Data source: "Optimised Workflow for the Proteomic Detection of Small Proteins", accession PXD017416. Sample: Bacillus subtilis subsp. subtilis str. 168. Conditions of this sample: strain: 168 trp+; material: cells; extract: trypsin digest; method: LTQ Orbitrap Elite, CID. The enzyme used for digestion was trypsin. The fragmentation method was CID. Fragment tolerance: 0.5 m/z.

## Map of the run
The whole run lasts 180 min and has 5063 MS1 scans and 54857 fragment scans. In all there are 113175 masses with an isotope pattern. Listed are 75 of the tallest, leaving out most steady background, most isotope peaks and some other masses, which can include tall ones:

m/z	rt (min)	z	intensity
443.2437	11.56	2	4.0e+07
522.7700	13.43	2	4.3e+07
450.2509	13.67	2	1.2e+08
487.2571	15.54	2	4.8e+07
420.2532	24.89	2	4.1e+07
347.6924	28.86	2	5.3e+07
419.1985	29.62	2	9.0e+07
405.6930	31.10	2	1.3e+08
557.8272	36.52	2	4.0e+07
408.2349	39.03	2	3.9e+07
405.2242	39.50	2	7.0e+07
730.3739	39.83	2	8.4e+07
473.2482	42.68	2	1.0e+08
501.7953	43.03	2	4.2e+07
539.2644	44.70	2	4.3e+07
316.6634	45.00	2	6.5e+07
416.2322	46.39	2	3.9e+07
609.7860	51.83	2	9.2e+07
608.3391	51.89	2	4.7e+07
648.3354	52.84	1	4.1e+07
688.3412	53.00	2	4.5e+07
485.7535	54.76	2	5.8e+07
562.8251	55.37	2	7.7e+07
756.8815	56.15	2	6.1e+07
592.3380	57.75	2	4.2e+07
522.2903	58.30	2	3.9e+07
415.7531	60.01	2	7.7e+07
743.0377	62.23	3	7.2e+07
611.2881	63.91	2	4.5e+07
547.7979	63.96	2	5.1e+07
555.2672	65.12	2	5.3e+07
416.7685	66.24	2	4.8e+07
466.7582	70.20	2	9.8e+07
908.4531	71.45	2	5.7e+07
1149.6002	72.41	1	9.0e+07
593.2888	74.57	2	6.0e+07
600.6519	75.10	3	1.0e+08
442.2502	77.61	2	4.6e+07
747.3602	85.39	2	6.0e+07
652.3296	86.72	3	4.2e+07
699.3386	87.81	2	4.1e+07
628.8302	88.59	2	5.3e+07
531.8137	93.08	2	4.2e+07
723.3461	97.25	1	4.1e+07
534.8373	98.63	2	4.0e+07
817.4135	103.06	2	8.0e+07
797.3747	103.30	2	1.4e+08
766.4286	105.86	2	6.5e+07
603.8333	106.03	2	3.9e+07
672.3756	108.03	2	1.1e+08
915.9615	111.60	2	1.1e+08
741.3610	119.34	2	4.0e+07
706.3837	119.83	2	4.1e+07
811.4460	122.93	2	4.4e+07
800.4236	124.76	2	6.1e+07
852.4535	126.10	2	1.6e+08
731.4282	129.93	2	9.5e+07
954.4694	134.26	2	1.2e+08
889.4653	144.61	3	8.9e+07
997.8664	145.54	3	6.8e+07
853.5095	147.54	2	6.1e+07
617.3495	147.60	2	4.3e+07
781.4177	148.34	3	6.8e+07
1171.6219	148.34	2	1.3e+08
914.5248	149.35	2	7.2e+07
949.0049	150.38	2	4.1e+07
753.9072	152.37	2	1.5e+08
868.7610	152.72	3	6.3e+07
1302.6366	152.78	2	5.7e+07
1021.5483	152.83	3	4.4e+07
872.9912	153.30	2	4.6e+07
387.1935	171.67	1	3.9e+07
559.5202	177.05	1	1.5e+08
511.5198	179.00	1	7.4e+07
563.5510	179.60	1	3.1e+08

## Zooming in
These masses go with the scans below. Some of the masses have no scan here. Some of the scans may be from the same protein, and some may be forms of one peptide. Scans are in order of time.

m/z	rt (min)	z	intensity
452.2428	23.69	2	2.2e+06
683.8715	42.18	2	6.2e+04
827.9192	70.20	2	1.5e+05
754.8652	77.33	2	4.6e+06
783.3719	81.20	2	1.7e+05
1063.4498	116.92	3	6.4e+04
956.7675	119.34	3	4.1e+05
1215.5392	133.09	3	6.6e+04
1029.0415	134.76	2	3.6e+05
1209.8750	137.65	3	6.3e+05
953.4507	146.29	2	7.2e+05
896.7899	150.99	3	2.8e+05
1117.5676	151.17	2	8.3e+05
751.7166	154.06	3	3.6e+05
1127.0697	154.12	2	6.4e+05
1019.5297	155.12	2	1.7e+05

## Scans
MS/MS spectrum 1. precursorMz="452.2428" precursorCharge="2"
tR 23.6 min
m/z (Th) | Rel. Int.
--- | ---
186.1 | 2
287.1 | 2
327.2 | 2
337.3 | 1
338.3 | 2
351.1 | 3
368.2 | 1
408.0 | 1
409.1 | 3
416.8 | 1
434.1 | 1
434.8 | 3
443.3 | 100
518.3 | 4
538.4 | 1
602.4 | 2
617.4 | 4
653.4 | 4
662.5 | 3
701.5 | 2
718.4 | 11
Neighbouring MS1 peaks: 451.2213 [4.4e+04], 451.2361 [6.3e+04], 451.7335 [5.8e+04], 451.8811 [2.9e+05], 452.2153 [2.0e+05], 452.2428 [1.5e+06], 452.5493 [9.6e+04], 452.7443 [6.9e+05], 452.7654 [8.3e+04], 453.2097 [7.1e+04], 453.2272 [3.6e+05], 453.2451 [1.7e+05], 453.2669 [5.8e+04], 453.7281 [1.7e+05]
Sequences that fit:
- ANTVEELK - 0.99
Matched peaks:
| m/z | ion |
|---|---|
| 186.1 | b2 |
| 287.1 | b3 |
| 443.3 | precursor-H2O++ |
| 518.3 | y4 |
| 617.4 | y5 |
| 718.4 | y6 |

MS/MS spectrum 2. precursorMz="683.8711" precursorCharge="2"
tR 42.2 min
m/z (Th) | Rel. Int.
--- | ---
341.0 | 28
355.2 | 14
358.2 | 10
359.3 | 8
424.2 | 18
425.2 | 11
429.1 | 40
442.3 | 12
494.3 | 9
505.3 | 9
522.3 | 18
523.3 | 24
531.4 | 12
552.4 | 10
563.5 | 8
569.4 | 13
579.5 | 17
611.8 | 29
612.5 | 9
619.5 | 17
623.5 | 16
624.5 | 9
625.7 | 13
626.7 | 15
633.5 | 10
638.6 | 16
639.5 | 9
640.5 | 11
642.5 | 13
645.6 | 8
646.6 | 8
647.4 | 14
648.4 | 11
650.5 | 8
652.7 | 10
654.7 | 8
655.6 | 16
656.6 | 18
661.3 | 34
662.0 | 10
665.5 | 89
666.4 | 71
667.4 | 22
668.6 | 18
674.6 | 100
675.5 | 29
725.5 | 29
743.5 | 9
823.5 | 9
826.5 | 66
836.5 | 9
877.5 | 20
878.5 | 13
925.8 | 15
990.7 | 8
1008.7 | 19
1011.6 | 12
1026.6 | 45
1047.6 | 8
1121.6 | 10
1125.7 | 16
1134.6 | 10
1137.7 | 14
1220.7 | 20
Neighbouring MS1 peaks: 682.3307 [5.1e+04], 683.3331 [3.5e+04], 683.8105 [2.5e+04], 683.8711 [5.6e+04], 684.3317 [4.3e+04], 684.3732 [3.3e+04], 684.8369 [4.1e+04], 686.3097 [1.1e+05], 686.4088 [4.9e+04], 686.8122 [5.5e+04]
Sequences that fit:
- [Carbamidomethyl]-SPVTVTGHGDIVK - 0.70
Matched peaks:
| m/z | ion |
|---|---|
| 359.3 | y3 |
| 424.2 | b4-H2O |
| 442.3 | b4 |
| 523.3 | b5-H2O |
| 531.4 | y5 |
| 563.5 | y11++ |
| 642.5 | b6 |
| 674.6 | precursor-H2O++ |
| 725.5 | y7 |
| 826.5 | y8 |
| 836.5 | b8 |
| 990.7 | b10-H2O |
| 1008.7 | b10 or y10-H2O |
| 1026.6 | y10 |
| 1121.6 | b11 |
| 1125.7 | y11 |
| 1220.7 | b12 |

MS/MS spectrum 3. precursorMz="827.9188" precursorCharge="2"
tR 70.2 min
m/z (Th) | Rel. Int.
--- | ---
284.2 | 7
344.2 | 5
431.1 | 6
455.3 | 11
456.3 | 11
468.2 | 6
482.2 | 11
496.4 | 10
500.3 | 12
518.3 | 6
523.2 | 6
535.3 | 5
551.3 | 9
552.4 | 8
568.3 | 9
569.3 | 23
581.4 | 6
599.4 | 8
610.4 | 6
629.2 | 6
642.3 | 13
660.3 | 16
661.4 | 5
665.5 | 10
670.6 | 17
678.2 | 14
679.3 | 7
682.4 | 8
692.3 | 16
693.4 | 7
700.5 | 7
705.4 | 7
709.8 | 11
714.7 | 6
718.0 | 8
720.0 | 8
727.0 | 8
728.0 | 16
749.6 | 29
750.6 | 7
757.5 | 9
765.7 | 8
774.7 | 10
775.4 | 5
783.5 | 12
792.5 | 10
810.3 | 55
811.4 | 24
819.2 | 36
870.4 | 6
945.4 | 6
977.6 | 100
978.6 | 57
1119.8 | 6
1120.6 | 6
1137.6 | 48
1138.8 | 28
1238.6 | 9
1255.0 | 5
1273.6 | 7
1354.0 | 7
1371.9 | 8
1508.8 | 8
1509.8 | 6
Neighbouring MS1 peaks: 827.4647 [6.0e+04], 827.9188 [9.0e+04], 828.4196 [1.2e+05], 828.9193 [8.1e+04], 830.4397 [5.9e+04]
Sequences that fit:
- SLDTTC[Carbamidomethyl]PMGPVLVHK - 0.99
Matched peaks:
| m/z | ion |
|---|---|
| 284.2 | y2 |
| 496.4 | y4 |
| 500.3 | b5-H2O |
| 518.3 | b5 |
| 569.3 | y10++ |
| 660.3 | b6-H2O |
| 661.4 | b6-H2O M+1 |
| 670.6 | y12++ |
| 678.2 | b6 |
| 679.3 | b6 M+1 |
| 692.3 | y6 |
| 693.4 | y6 M+1 |
| 728.0 | y13++ |
| 749.6 | y7 |
| 750.6 | y7 M+1 |
| 775.4 | b7 |
| 819.2 | precursor-H2O++ |
| 945.4 | b9-H2O |
| 977.6 | y9 |
| 978.6 | y9 M+1 |
| 1137.6 | y10 |
| 1138.8 | y10 M+1 |
| 1238.6 | y11 |
| 1508.8 | b14 |
| 1509.8 | b14 M+1 |

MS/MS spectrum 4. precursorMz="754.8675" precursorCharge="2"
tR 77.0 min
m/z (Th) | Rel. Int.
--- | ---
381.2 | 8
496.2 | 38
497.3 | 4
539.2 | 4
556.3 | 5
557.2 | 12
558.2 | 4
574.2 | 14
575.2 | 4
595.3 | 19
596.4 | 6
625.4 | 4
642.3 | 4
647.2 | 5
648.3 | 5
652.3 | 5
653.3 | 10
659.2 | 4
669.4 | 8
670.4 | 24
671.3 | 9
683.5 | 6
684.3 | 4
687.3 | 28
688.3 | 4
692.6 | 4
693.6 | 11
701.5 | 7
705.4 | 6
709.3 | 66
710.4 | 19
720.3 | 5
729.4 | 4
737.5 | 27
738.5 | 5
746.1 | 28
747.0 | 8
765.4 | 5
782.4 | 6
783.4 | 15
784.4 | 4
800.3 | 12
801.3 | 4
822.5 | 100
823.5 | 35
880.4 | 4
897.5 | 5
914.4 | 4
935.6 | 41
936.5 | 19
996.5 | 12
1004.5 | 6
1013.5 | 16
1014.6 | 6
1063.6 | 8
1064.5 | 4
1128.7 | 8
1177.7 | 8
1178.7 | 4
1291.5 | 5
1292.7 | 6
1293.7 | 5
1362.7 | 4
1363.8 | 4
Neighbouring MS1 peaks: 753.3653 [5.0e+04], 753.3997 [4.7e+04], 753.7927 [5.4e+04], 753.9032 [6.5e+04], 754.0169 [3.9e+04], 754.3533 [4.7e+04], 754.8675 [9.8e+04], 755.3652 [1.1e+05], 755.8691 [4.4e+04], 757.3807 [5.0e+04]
Sequences that fit:
- TDDNQILNVDYAK - 0.99
Matched peaks:
| m/z | ion |
|---|---|
| 381.2 | y3 |
| 496.2 | y4 |
| 497.3 | y4 M+1 |
| 556.3 | b5-H2O |
| 557.2 | b5-NH3 |
| 558.2 | b5-NH3 M+1 |
| 574.2 | b5 |
| 575.2 | b5 M+1 |
| 595.3 | y5 |
| 596.4 | y5 M+1 |
| 669.4 | b6-H2O |
| 670.4 | b6-NH3 |
| 671.3 | b6-NH3 M+1 |
| 687.3 | b6 |
| 688.3 | b6 M+1 |
| 709.3 | y6 |
| 710.4 | y6 M+1 |
| 746.1 | precursor-H2O++ |
| 782.4 | b7-H2O |
| 783.4 | b7-NH3 |
| 784.4 | b7-NH3 M+1 |
| 800.3 | b7 |
| 801.3 | b7 M+1 |
| 822.5 | y7 |
| 823.5 | y7 M+1 |
| 897.5 | b8-NH3 |
| 914.4 | b8 |
| 935.6 | y8 |
| 936.5 | y8 M+1 |
| 996.5 | b9-NH3 |
| 1013.5 | b9 |
| 1014.6 | b9 M+1 |
| 1063.6 | y9 |
| 1064.5 | y9 M+1 |
| 1128.7 | b10 |
| 1177.7 | y10 |
| 1178.7 | y10 M+1 |
| 1291.5 | b11 |
| 1292.7 | y11 |
| 1293.7 | y11 M+1 |
| 1362.7 | b12 |
| 1363.8 | b12 M+1 |

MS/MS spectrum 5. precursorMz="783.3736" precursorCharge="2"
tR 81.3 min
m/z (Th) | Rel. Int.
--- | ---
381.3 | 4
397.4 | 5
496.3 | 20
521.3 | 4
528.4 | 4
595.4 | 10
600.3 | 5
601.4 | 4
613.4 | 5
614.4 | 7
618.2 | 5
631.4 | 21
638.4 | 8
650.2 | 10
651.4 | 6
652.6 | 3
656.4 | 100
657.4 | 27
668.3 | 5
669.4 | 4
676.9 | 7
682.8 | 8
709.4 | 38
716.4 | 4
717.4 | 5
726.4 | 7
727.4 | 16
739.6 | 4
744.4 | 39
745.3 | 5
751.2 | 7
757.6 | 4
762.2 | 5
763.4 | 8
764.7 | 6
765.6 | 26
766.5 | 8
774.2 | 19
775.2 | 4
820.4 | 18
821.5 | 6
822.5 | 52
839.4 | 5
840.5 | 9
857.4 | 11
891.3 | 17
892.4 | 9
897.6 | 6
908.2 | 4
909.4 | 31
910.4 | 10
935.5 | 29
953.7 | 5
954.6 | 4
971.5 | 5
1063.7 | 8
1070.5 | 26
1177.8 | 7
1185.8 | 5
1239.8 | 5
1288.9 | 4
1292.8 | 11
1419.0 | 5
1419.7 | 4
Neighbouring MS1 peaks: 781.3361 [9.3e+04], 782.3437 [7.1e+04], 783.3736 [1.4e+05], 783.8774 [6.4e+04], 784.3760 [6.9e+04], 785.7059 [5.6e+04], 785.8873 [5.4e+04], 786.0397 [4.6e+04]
Against scan 4, this peptide measures about 57.01 Da heavier. The peaks in common include that scan's y4, y5, y6, y7, y8, y9, y10 and y11. Shifted by that mass: that scan's b5 to 631.4, b6 to 744.4, b7 to 857.4, b8 to 971.5, b9 to 1070.5.
Sequences that fit:
- [Carbamidomethyl]-TDDNQILNVDYAK - 0.60
- TD[Carbamidomethyl]DNQILNVDYAK - 0.05
Positional isomers that this scan does not fully resolve.
Matched peaks (top candidate):
| m/z | ion |
|---|---|
| 381.3 | y3 |
| 496.3 | y4 |
| 595.4 | y5 |
| 613.4 | b5-H2O |
| 614.4 | b5-NH3 |
| 631.4 | b5 |
| 709.4 | y6 |
| 716.4 | a6 |
| 726.4 | b6-H2O |
| 727.4 | b6-NH3 |
| 744.4 | b6 |
| 745.3 | b6 M+1 |
| 774.2 | precursor-H2O++ |
| 822.5 | y7 |
| 839.4 | b7-H2O |
| 840.5 | b7-NH3 |
| 857.4 | b7 |
| 935.5 | y8 |
| 971.5 | b8 |
| 1063.7 | y9 |
| 1070.5 | b9 |
| 1177.8 | y10 |
| 1292.8 | y11 |
| 1419.7 | b12 |

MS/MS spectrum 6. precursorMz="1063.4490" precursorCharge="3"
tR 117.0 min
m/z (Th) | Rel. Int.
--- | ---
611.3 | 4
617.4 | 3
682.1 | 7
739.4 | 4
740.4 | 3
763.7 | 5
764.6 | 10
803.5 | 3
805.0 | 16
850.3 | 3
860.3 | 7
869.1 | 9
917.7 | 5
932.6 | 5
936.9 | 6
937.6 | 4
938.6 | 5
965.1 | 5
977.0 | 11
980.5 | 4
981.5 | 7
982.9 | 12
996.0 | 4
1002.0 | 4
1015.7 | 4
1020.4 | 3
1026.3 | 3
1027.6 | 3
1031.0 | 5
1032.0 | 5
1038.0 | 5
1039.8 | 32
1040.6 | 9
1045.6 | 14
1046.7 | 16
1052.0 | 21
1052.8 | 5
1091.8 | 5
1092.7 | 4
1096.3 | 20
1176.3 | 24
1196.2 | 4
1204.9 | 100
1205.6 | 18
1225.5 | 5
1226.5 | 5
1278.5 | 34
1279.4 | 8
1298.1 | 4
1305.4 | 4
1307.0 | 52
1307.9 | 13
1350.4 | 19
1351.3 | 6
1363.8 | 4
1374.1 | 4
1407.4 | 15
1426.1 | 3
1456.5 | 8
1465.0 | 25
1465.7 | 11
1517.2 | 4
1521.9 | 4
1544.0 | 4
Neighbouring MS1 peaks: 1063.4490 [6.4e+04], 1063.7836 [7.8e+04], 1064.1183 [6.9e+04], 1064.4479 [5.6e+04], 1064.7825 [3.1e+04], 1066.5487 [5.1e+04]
Sequences that fit:
- LFDNSGFGC[Carbamidomethyl]INNLQMDHGSGSYYC[Carbamidomethyl]EFR - 0.99
Matched peaks:
| m/z | ion |
|---|---|
| 611.3 | y4 |
| 805.0 | y13++ |
| 869.1 | y14++ |
| 977.0 | y25+++ |
| 980.5 | b9-H2O |
| 1039.8 | y17++ |
| 1045.6 | b19-H2O++ |
| 1096.3 | y18++ |
| 1176.3 | y19++ |
| 1204.9 | y20++ |
| 1278.5 | y21++ |
| 1307.0 | y22++ |
| 1350.4 | y23++ |
| 1407.4 | y24++ |
| 1465.0 | y25++ |

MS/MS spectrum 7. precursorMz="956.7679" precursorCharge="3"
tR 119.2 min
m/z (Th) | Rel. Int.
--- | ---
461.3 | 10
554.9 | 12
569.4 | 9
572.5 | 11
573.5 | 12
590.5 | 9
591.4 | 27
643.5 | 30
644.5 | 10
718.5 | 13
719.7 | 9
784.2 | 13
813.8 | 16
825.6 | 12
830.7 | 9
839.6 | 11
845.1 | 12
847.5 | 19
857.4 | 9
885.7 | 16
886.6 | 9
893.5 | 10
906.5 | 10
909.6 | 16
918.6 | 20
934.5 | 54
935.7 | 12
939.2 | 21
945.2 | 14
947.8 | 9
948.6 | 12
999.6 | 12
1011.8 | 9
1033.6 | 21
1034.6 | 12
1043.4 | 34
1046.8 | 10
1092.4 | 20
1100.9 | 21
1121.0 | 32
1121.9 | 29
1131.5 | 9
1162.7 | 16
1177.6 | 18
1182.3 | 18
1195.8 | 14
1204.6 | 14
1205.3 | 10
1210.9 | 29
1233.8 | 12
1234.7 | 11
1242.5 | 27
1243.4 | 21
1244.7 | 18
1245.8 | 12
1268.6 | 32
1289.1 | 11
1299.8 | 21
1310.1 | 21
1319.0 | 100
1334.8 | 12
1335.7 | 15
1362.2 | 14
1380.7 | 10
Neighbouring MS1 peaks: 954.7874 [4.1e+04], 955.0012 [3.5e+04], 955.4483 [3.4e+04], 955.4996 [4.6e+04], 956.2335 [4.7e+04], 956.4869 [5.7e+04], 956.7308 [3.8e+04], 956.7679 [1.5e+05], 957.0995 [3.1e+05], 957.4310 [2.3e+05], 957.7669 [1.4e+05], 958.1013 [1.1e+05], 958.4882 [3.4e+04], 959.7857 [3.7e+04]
Sequences that fit:
- TMTDGYDSWWHVGVAEVSEQESVQK - 0.99
Matched peaks:
| m/z | ion |
|---|---|
| 461.3 | y4 |
| 590.5 | y5 |
| 718.5 | y6 |
| 813.8 | y15++ |
| 847.5 | y7 |
| 906.5 | y16++ |
| 909.6 | b16-H2O++ |
| 918.6 | b16++ |
| 934.5 | y8 |
| 935.7 | y8 M+1 |
| 999.6 | y17++ |
| 1011.8 | b18++ |
| 1033.6 | y9 |
| 1034.6 | y9 M+1 |
| 1043.4 | y18++ |
| 1100.9 | y19++ |
| 1162.7 | y10 |
| 1182.3 | y20++ |
| 1204.6 | b21++ |
| 1210.9 | y21++ |
| 1233.8 | y11 |
| 1234.7 | y11 M+1 |
| 1319.0 | y23++ |
| 1380.7 | b11 |

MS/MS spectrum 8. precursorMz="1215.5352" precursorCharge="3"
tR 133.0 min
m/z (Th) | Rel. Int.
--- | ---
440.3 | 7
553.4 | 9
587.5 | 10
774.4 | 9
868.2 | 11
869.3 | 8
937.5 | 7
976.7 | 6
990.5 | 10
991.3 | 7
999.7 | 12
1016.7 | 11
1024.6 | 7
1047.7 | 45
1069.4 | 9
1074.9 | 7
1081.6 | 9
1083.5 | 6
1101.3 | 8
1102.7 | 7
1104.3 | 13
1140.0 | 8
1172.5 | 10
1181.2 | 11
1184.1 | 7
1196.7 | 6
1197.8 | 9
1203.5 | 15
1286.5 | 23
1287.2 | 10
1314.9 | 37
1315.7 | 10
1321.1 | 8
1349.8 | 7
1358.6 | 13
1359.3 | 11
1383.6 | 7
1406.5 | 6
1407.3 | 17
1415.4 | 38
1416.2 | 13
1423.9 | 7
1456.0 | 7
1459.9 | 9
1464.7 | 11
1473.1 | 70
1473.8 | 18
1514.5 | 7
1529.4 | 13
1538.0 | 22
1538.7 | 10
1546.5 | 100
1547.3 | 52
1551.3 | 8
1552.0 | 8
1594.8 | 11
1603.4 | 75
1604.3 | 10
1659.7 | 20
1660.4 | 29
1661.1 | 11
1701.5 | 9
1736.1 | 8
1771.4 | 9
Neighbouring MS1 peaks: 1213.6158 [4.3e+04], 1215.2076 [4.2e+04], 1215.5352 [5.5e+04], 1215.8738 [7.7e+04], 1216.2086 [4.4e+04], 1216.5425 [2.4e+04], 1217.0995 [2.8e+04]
Sequences that fit:
- INVLLFDNSGFGC[Carbamidomethyl]IN[Deamidated]NLQM[Oxidation]DHGSGSYYC[Carbamidomethyl]EFR - 0.65
- INVLLFDNSGFGC[Carbamidomethyl]INN[Deamidated]LQM[Oxidation]DHGSGSYYC[Carbamidomethyl]EFR - 0.20
- INVLLFDNSGFGC[Carbamidomethyl]INNLQ[Deamidated]M[Oxidation]DHGSGSYYC[Carbamidomethyl]EFR - 0.05
Positional isomers that this scan does not fully resolve.
Matched peaks (top candidate):
| m/z | ion |
|---|---|
| 440.3 | b4 |
| 553.4 | b5 |
| 774.4 | y5 |
| 937.5 | y6 |
| 990.5 | y16++ |
| 1016.7 | b9 |
| 1024.6 | y7 |
| 1047.7 | y17++ |
| 1069.4 | y27+++ |
| 1081.6 | y8 |
| 1104.3 | y18++ |
| 1140.0 | y29+++ |
| 1203.5 | b11-NH3 |
| 1286.5 | y21++ |
| 1314.9 | y22++ |
| 1358.6 | y23++ |
| 1406.5 | y24-H2O++ |
| 1415.4 | y24++ |
| 1473.1 | y25++ |
| 1546.5 | y26++ |
| 1603.4 | y27++ |
| 1659.7 | y28++ |
| 1736.1 | b30++ |

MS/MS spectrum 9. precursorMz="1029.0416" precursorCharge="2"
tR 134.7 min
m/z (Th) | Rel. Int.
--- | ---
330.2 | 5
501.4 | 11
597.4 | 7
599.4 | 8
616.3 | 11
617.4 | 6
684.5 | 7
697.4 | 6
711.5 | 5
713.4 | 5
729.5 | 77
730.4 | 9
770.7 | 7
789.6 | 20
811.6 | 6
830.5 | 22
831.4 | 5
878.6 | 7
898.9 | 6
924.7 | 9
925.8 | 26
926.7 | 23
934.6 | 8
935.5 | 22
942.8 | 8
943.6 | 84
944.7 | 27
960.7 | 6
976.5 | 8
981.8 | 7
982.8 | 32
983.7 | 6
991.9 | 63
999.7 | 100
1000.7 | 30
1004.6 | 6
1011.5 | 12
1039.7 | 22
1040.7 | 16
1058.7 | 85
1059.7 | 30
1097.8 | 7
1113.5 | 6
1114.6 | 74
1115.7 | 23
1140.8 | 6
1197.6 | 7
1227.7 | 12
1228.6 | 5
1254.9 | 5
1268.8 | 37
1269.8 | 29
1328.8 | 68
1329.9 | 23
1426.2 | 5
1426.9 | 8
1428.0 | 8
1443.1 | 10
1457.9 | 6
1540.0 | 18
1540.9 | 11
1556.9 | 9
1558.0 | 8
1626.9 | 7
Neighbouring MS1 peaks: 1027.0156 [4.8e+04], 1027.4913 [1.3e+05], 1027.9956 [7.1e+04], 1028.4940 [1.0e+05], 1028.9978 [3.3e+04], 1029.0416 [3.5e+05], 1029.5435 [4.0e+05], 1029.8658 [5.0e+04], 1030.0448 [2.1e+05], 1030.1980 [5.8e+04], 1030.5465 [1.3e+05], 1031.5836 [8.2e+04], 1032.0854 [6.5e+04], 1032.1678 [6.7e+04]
Sequences that fit:
- SGDKIDITIDPIGTLSNQIG - 0.99
Matched peaks:
| m/z | ion |
|---|---|
| 501.4 | b5 |
| 599.4 | b6-NH3 |
| 616.3 | b6 |
| 617.4 | b6 M+1 |
| 711.5 | b7-H2O |
| 729.5 | b7 |
| 730.4 | b7 M+1 |
| 789.6 | y8 |
| 830.5 | b8 |
| 831.4 | b8 M+1 |
| 943.6 | b9 |
| 944.7 | b9 M+1 |
| 991.9 | b19++ |
| 999.7 | y10 |
| 1000.7 | y10 M+1 |
| 1058.7 | b10 |
| 1059.7 | b10 M+1 |
| 1097.8 | y11-NH3 |
| 1114.6 | y11 |
| 1115.7 | y11 M+1 |
| 1227.7 | y12 |
| 1228.6 | y12 M+1 |
| 1268.8 | b12 |
| 1269.8 | b12 M+1 |
| 1328.8 | y13 |
| 1329.9 | y13 M+1 |
| 1426.9 | b14 |
| 1428.0 | b14 M+1 |
| 1540.0 | b15 |
| 1540.9 | b15 M+1 |
| 1556.9 | y15 |
| 1558.0 | y15 M+1 |
| 1626.9 | b16 |

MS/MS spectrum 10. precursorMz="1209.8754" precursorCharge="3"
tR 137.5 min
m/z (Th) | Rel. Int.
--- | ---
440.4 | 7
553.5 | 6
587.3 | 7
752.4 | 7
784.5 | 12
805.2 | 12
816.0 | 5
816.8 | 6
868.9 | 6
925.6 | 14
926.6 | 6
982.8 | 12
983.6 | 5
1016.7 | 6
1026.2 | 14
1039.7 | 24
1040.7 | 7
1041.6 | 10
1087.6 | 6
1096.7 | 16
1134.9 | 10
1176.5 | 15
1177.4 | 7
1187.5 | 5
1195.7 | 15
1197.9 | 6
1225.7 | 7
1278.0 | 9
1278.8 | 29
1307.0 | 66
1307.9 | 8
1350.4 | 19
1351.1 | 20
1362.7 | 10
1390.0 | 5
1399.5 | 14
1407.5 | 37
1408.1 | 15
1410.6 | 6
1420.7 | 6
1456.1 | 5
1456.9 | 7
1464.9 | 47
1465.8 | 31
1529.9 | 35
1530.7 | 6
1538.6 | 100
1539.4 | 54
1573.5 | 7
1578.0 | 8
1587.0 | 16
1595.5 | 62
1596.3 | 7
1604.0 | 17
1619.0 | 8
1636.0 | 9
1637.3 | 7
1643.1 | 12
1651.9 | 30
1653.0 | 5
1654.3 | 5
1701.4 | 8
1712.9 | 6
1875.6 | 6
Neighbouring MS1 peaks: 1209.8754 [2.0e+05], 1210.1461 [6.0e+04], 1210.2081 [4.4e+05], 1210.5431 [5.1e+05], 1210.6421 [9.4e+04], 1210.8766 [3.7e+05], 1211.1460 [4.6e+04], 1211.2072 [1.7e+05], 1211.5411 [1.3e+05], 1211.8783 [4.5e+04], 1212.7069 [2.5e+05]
Against scan 6, this peptide measures about 439.28 Da heavier. Shared peaks include that scan's y13++, y14++, y17++, y21++, y22++, y23++, y24++ and y25++.
Sequences that fit:
- INVLLFDNSGFGC[Carbamidomethyl]INNLQMDHGSGSYYC[Carbamidomethyl]EFR - 0.90
Matched peaks:
| m/z | ion |
|---|---|
| 440.4 | b4 |
| 553.5 | b5 |
| 784.5 | y19+++ |
| 805.2 | y13++ |
| 868.9 | y14++ |
| 925.6 | y15++ |
| 982.8 | y16++ |
| 1016.7 | b9 |
| 1039.7 | y17++ |
| 1195.7 | y20-H2O++ |
| 1225.7 | y10 |
| 1278.0 | y21++ |
| 1307.0 | y22++ |
| 1350.4 | y23++ |
| 1362.7 | y11 |
| 1407.5 | y24++ |
| 1420.7 | b13-NH3 |
| 1464.9 | y25++ |
| 1538.6 | y26++ |

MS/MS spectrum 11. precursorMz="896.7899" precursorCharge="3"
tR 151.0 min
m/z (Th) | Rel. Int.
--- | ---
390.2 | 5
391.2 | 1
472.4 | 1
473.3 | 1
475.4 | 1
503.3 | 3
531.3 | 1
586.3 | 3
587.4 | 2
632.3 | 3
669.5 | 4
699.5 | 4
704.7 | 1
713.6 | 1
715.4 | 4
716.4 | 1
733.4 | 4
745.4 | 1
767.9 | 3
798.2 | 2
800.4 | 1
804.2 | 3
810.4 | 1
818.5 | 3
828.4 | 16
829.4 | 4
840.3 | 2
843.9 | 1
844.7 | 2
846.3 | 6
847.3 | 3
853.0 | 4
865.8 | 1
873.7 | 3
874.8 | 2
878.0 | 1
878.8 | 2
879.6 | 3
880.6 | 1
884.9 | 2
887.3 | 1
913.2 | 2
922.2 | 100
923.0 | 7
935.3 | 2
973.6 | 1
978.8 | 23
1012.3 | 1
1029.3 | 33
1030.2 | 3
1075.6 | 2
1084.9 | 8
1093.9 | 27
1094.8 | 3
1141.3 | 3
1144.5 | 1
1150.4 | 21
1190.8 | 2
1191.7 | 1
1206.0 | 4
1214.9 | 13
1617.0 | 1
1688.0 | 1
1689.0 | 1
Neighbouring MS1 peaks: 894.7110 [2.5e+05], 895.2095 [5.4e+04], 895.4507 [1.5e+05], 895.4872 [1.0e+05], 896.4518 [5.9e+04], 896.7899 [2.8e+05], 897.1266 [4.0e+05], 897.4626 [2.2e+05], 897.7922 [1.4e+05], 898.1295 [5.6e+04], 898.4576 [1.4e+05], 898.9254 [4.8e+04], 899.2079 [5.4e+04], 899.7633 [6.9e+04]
Sequences that fit:
- LFELETIPGSLIEC[Carbamidomethyl]IAEGDKFVAH - 0.90
Matched peaks:
| m/z | ion |
|---|---|
| 390.2 | b3 |
| 391.2 | b3 M+1 |
| 503.3 | b4 |
| 632.3 | b5 |
| 699.5 | y6-NH3 |
| 715.4 | b6-H2O |
| 733.4 | b6 |
| 818.5 | a7 |
| 828.4 | b7-H2O |
| 829.4 | b7-H2O M+1 |
| 846.3 | b7 |
| 847.3 | b7 M+1 |
| 873.7 | y16++ |
| 922.2 | y17++ |
| 978.8 | y18++ |
| 1029.3 | y19++ |
| 1093.9 | y20++ |
| 1150.4 | y21++ |
| 1214.9 | y22++ |

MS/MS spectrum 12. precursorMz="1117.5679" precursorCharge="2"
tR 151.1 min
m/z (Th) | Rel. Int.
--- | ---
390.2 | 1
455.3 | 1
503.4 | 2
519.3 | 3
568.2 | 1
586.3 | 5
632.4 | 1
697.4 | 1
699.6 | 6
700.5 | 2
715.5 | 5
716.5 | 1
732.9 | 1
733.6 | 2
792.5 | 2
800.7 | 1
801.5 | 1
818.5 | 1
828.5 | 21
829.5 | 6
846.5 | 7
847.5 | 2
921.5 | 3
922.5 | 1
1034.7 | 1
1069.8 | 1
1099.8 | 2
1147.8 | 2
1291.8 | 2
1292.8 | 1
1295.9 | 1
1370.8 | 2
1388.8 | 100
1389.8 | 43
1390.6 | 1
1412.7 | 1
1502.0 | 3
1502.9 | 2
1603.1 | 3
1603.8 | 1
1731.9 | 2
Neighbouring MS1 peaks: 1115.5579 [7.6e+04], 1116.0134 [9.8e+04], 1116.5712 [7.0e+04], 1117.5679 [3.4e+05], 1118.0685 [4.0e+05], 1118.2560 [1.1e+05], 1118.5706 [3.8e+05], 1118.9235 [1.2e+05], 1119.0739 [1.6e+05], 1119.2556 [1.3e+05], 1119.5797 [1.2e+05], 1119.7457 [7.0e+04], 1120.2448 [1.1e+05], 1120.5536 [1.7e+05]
Sequences that fit:
- LFELETIPGSLIEC[Carbamidomethyl]IAEGDK - 0.99
Matched peaks:
| m/z | ion |
|---|---|
| 519.3 | y5 |
| 715.5 | b6-H2O |
| 716.5 | b6-H2O M+1 |
| 733.6 | b6 |
| 792.5 | y7 |
| 828.5 | b7-H2O |
| 829.5 | b7-H2O M+1 |
| 846.5 | b7 |
| 847.5 | b7 M+1 |
| 921.5 | y8 |
| 922.5 | y8 M+1 |
| 1370.8 | y13-H2O |
| 1388.8 | y13 |
| 1389.8 | y13 M+1 |
| 1502.0 | y14 |
| 1502.9 | y14 M+1 |

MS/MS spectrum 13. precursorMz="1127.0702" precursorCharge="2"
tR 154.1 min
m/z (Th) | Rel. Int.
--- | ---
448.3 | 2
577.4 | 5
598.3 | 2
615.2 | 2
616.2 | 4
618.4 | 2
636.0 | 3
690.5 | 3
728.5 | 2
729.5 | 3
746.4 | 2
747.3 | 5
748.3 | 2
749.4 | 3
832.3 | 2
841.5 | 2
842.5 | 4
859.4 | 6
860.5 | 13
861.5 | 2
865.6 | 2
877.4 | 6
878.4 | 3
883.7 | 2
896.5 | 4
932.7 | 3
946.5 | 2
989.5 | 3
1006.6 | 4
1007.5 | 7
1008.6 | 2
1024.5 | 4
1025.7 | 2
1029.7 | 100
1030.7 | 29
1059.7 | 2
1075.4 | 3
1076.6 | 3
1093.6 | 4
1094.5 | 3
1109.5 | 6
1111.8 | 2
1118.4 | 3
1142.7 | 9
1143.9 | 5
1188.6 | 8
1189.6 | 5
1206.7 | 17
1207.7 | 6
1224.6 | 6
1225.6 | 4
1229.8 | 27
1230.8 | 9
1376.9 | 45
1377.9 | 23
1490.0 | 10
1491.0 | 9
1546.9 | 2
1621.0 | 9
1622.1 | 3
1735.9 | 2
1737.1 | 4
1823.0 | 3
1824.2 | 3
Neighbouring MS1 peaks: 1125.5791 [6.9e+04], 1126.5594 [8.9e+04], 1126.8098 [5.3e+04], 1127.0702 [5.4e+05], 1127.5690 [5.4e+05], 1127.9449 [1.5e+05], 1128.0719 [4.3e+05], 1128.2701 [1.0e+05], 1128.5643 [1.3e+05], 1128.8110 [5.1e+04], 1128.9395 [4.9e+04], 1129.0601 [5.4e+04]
Sequences that fit:
- QSGSASDMIFSIPELIETLSK - 0.99
Matched peaks:
| m/z | ion |
|---|---|
| 448.3 | y4 |
| 577.4 | y5 |
| 615.2 | b7-H2O |
| 616.2 | b7-NH3 |
| 690.5 | y6 |
| 746.4 | b8-H2O |
| 747.3 | b8-NH3 |
| 748.3 | b8-NH3 M+1 |
| 859.4 | b9-H2O |
| 860.5 | b9-NH3 |
| 861.5 | b9-NH3 M+1 |
| 877.4 | b9 |
| 878.4 | b9 M+1 |
| 932.7 | y8 |
| 1006.6 | b10-H2O |
| 1007.5 | b10-NH3 |
| 1008.6 | b10-NH3 M+1 |
| 1024.5 | b10 |
| 1025.7 | b10 M+1 |
| 1029.7 | y9 |
| 1030.7 | y9 M+1 |
| 1093.6 | b11-H2O |
| 1142.7 | y10 |
| 1143.9 | y10 M+1 |
| 1206.7 | b12-H2O |
| 1224.6 | b12 |
| 1225.6 | b12 M+1 |
| 1229.8 | y11 |
| 1230.8 | y11 M+1 |
| 1376.9 | y12 |
| 1377.9 | y12 M+1 |
| 1490.0 | y13 |
| 1491.0 | y13 M+1 |
| 1546.9 | b15-NH3 |
| 1621.0 | y14 |
| 1622.1 | y14 M+1 |
| 1823.0 | y16 |
| 1824.2 | y16 M+1 |

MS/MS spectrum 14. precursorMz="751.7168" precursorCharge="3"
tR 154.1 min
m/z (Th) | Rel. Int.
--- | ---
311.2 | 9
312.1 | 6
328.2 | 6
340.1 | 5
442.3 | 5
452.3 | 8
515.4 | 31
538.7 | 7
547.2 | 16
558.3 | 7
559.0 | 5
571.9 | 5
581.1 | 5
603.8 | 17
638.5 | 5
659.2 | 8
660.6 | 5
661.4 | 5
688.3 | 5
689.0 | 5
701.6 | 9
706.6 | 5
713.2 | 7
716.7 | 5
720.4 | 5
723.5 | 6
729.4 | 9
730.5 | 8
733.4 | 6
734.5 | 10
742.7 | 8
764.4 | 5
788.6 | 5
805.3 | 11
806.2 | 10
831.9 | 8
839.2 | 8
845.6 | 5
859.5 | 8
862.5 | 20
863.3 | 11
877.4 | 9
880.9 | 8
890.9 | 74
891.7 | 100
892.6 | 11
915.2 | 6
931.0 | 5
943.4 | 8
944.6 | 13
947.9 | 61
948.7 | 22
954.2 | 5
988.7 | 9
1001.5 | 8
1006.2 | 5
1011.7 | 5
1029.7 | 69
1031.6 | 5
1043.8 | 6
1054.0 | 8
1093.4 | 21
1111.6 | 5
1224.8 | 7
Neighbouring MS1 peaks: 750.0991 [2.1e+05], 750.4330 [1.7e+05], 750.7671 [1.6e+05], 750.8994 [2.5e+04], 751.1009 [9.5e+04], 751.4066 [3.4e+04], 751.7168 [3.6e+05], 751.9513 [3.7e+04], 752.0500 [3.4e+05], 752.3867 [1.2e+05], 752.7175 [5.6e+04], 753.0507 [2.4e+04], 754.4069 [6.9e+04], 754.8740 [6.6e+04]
Same neutral mass as scan 13, at another charge and at about the same time. Shared peaks include scan 13's b9, b12 and y9.
Sequences that fit:
- QSGSASDMIFSIPELIETLSK - 0.90
Matched peaks:
| m/z | ion |
|---|---|
| 515.4 | y9++ |
| 547.2 | b11-H2O++ |
| 571.9 | y10++ |
| 603.8 | b12-H2O++ |
| 689.0 | y12++ |
| 764.4 | b8 |
| 877.4 | b9 |
| 947.9 | y17++ |
| 1029.7 | y9 |
| 1093.4 | b11-H2O |
| 1111.6 | b11 |
| 1224.8 | b12 |

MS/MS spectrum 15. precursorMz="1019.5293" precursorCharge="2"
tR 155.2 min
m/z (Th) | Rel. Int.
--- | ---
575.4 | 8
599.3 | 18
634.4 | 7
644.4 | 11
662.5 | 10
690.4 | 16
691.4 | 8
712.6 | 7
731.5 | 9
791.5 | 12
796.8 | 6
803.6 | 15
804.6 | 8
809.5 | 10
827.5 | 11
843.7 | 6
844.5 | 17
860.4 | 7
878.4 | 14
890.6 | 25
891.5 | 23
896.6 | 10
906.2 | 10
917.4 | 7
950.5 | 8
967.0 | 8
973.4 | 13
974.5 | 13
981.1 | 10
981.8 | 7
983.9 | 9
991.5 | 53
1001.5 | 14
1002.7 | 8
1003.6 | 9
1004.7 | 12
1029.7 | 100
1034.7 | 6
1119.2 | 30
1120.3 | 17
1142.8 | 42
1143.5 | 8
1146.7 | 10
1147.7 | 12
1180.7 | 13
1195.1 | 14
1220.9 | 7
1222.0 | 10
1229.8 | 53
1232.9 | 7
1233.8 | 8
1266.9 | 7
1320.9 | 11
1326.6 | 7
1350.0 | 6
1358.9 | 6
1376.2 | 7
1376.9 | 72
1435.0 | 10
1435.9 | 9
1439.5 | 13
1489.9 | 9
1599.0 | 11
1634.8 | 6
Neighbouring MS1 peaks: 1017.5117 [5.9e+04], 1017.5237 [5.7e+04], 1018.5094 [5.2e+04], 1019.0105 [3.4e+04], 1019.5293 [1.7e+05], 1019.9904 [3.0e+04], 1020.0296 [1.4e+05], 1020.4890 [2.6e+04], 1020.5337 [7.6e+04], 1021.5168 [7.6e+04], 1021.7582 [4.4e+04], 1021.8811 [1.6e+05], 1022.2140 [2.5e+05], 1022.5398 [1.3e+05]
Against scan 13, the neutral mass is about 215.08 Da lighter. Recurring here: that scan's y6, y9, y10, y11, y12 and y13. Moved by the same mass: scan 13's b9 to 662.5 (b7 here), b10 to 809.5 (b8 here).
Sequences that fit:
- GSASDMIFSIPELIETLSK - 0.90
Matched peaks:
| m/z | ion |
|---|---|
| 634.4 | a7 |
| 644.4 | b7-H2O |
| 662.5 | b7 |
| 690.4 | y6 |
| 691.4 | y6 M+1 |
| 791.5 | b8-H2O |
| 803.6 | y7 |
| 804.6 | y7 M+1 |
| 809.5 | b8 |
| 878.4 | b9-H2O |
| 896.6 | b9 |
| 991.5 | y18++ or b10-H2O |
| 1029.7 | y9 |
| 1142.8 | y10 |
| 1229.8 | y11 |
| 1358.9 | y12-H2O |
| 1376.9 | y12 |
| 1489.9 | y13 |

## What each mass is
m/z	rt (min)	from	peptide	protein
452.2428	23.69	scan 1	ANTVEELK	iolD
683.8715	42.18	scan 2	[Carbamidomethyl]-SPVTVTGHGDIVK (uncertain)	yisK, if the peptide is right
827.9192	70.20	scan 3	SLDTTC[Carbamidomethyl]PMGPVLVHK	yisK
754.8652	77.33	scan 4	TDDNQILNVDYAK	iolD
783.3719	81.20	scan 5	[Carbamidomethyl]-TDDNQILNVDYAK (uncertain)	iolD, if the peptide is right
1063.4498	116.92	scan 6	LFDNSGFGC[Carbamidomethyl]INNLQMDHGSGSYYC[Carbamidomethyl]EFR	iolD
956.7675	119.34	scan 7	TMTDGYDSWWHVGVAEVSEQESVQK	iolD
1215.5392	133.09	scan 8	INVLLFDNSGFGC[Carbamidomethyl]IN[Deamidated]NLQM[Oxidation]DHGSGSYYC[Carbamidomethyl]EFR (site uncertain)	iolD
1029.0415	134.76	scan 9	SGDKIDITIDPIGTLSNQIG	yisK
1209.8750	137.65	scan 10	INVLLFDNSGFGC[Carbamidomethyl]INNLQMDHGSGSYYC[Carbamidomethyl]EFR	iolD
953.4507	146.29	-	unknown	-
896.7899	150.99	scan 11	LFELETIPGSLIEC[Carbamidomethyl]IAEGDKFVAH	yisK
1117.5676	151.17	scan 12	LFELETIPGSLIEC[Carbamidomethyl]IAEGDK	yisK
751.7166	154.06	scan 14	QSGSASDMIFSIPELIETLSK	yisK
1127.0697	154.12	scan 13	QSGSASDMIFSIPELIETLSK	yisK
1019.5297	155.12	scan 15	GSASDMIFSIPELIETLSK	yisK

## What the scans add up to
- Scans 1, 4, 6, 7, 8 and 10: 5 peptides of 3D-(3,5/4)-trihydroxycyclohexane-1,2-dione hydrolase (iolD, P42415). These scans cover residues 513-556, 568-575 and 598-622 of its 637 residues. Scan 5 may belong here too.
- Scans 3, 9, 11, 12, 13, 14 and 15: 6 peptides of Oxaloacetate tautomerase YisK (yisK, O06724). These scans cover residues 33-56, 197-211, 232-252 and 282-301 of its 301 residues. Scan 2 may belong here too.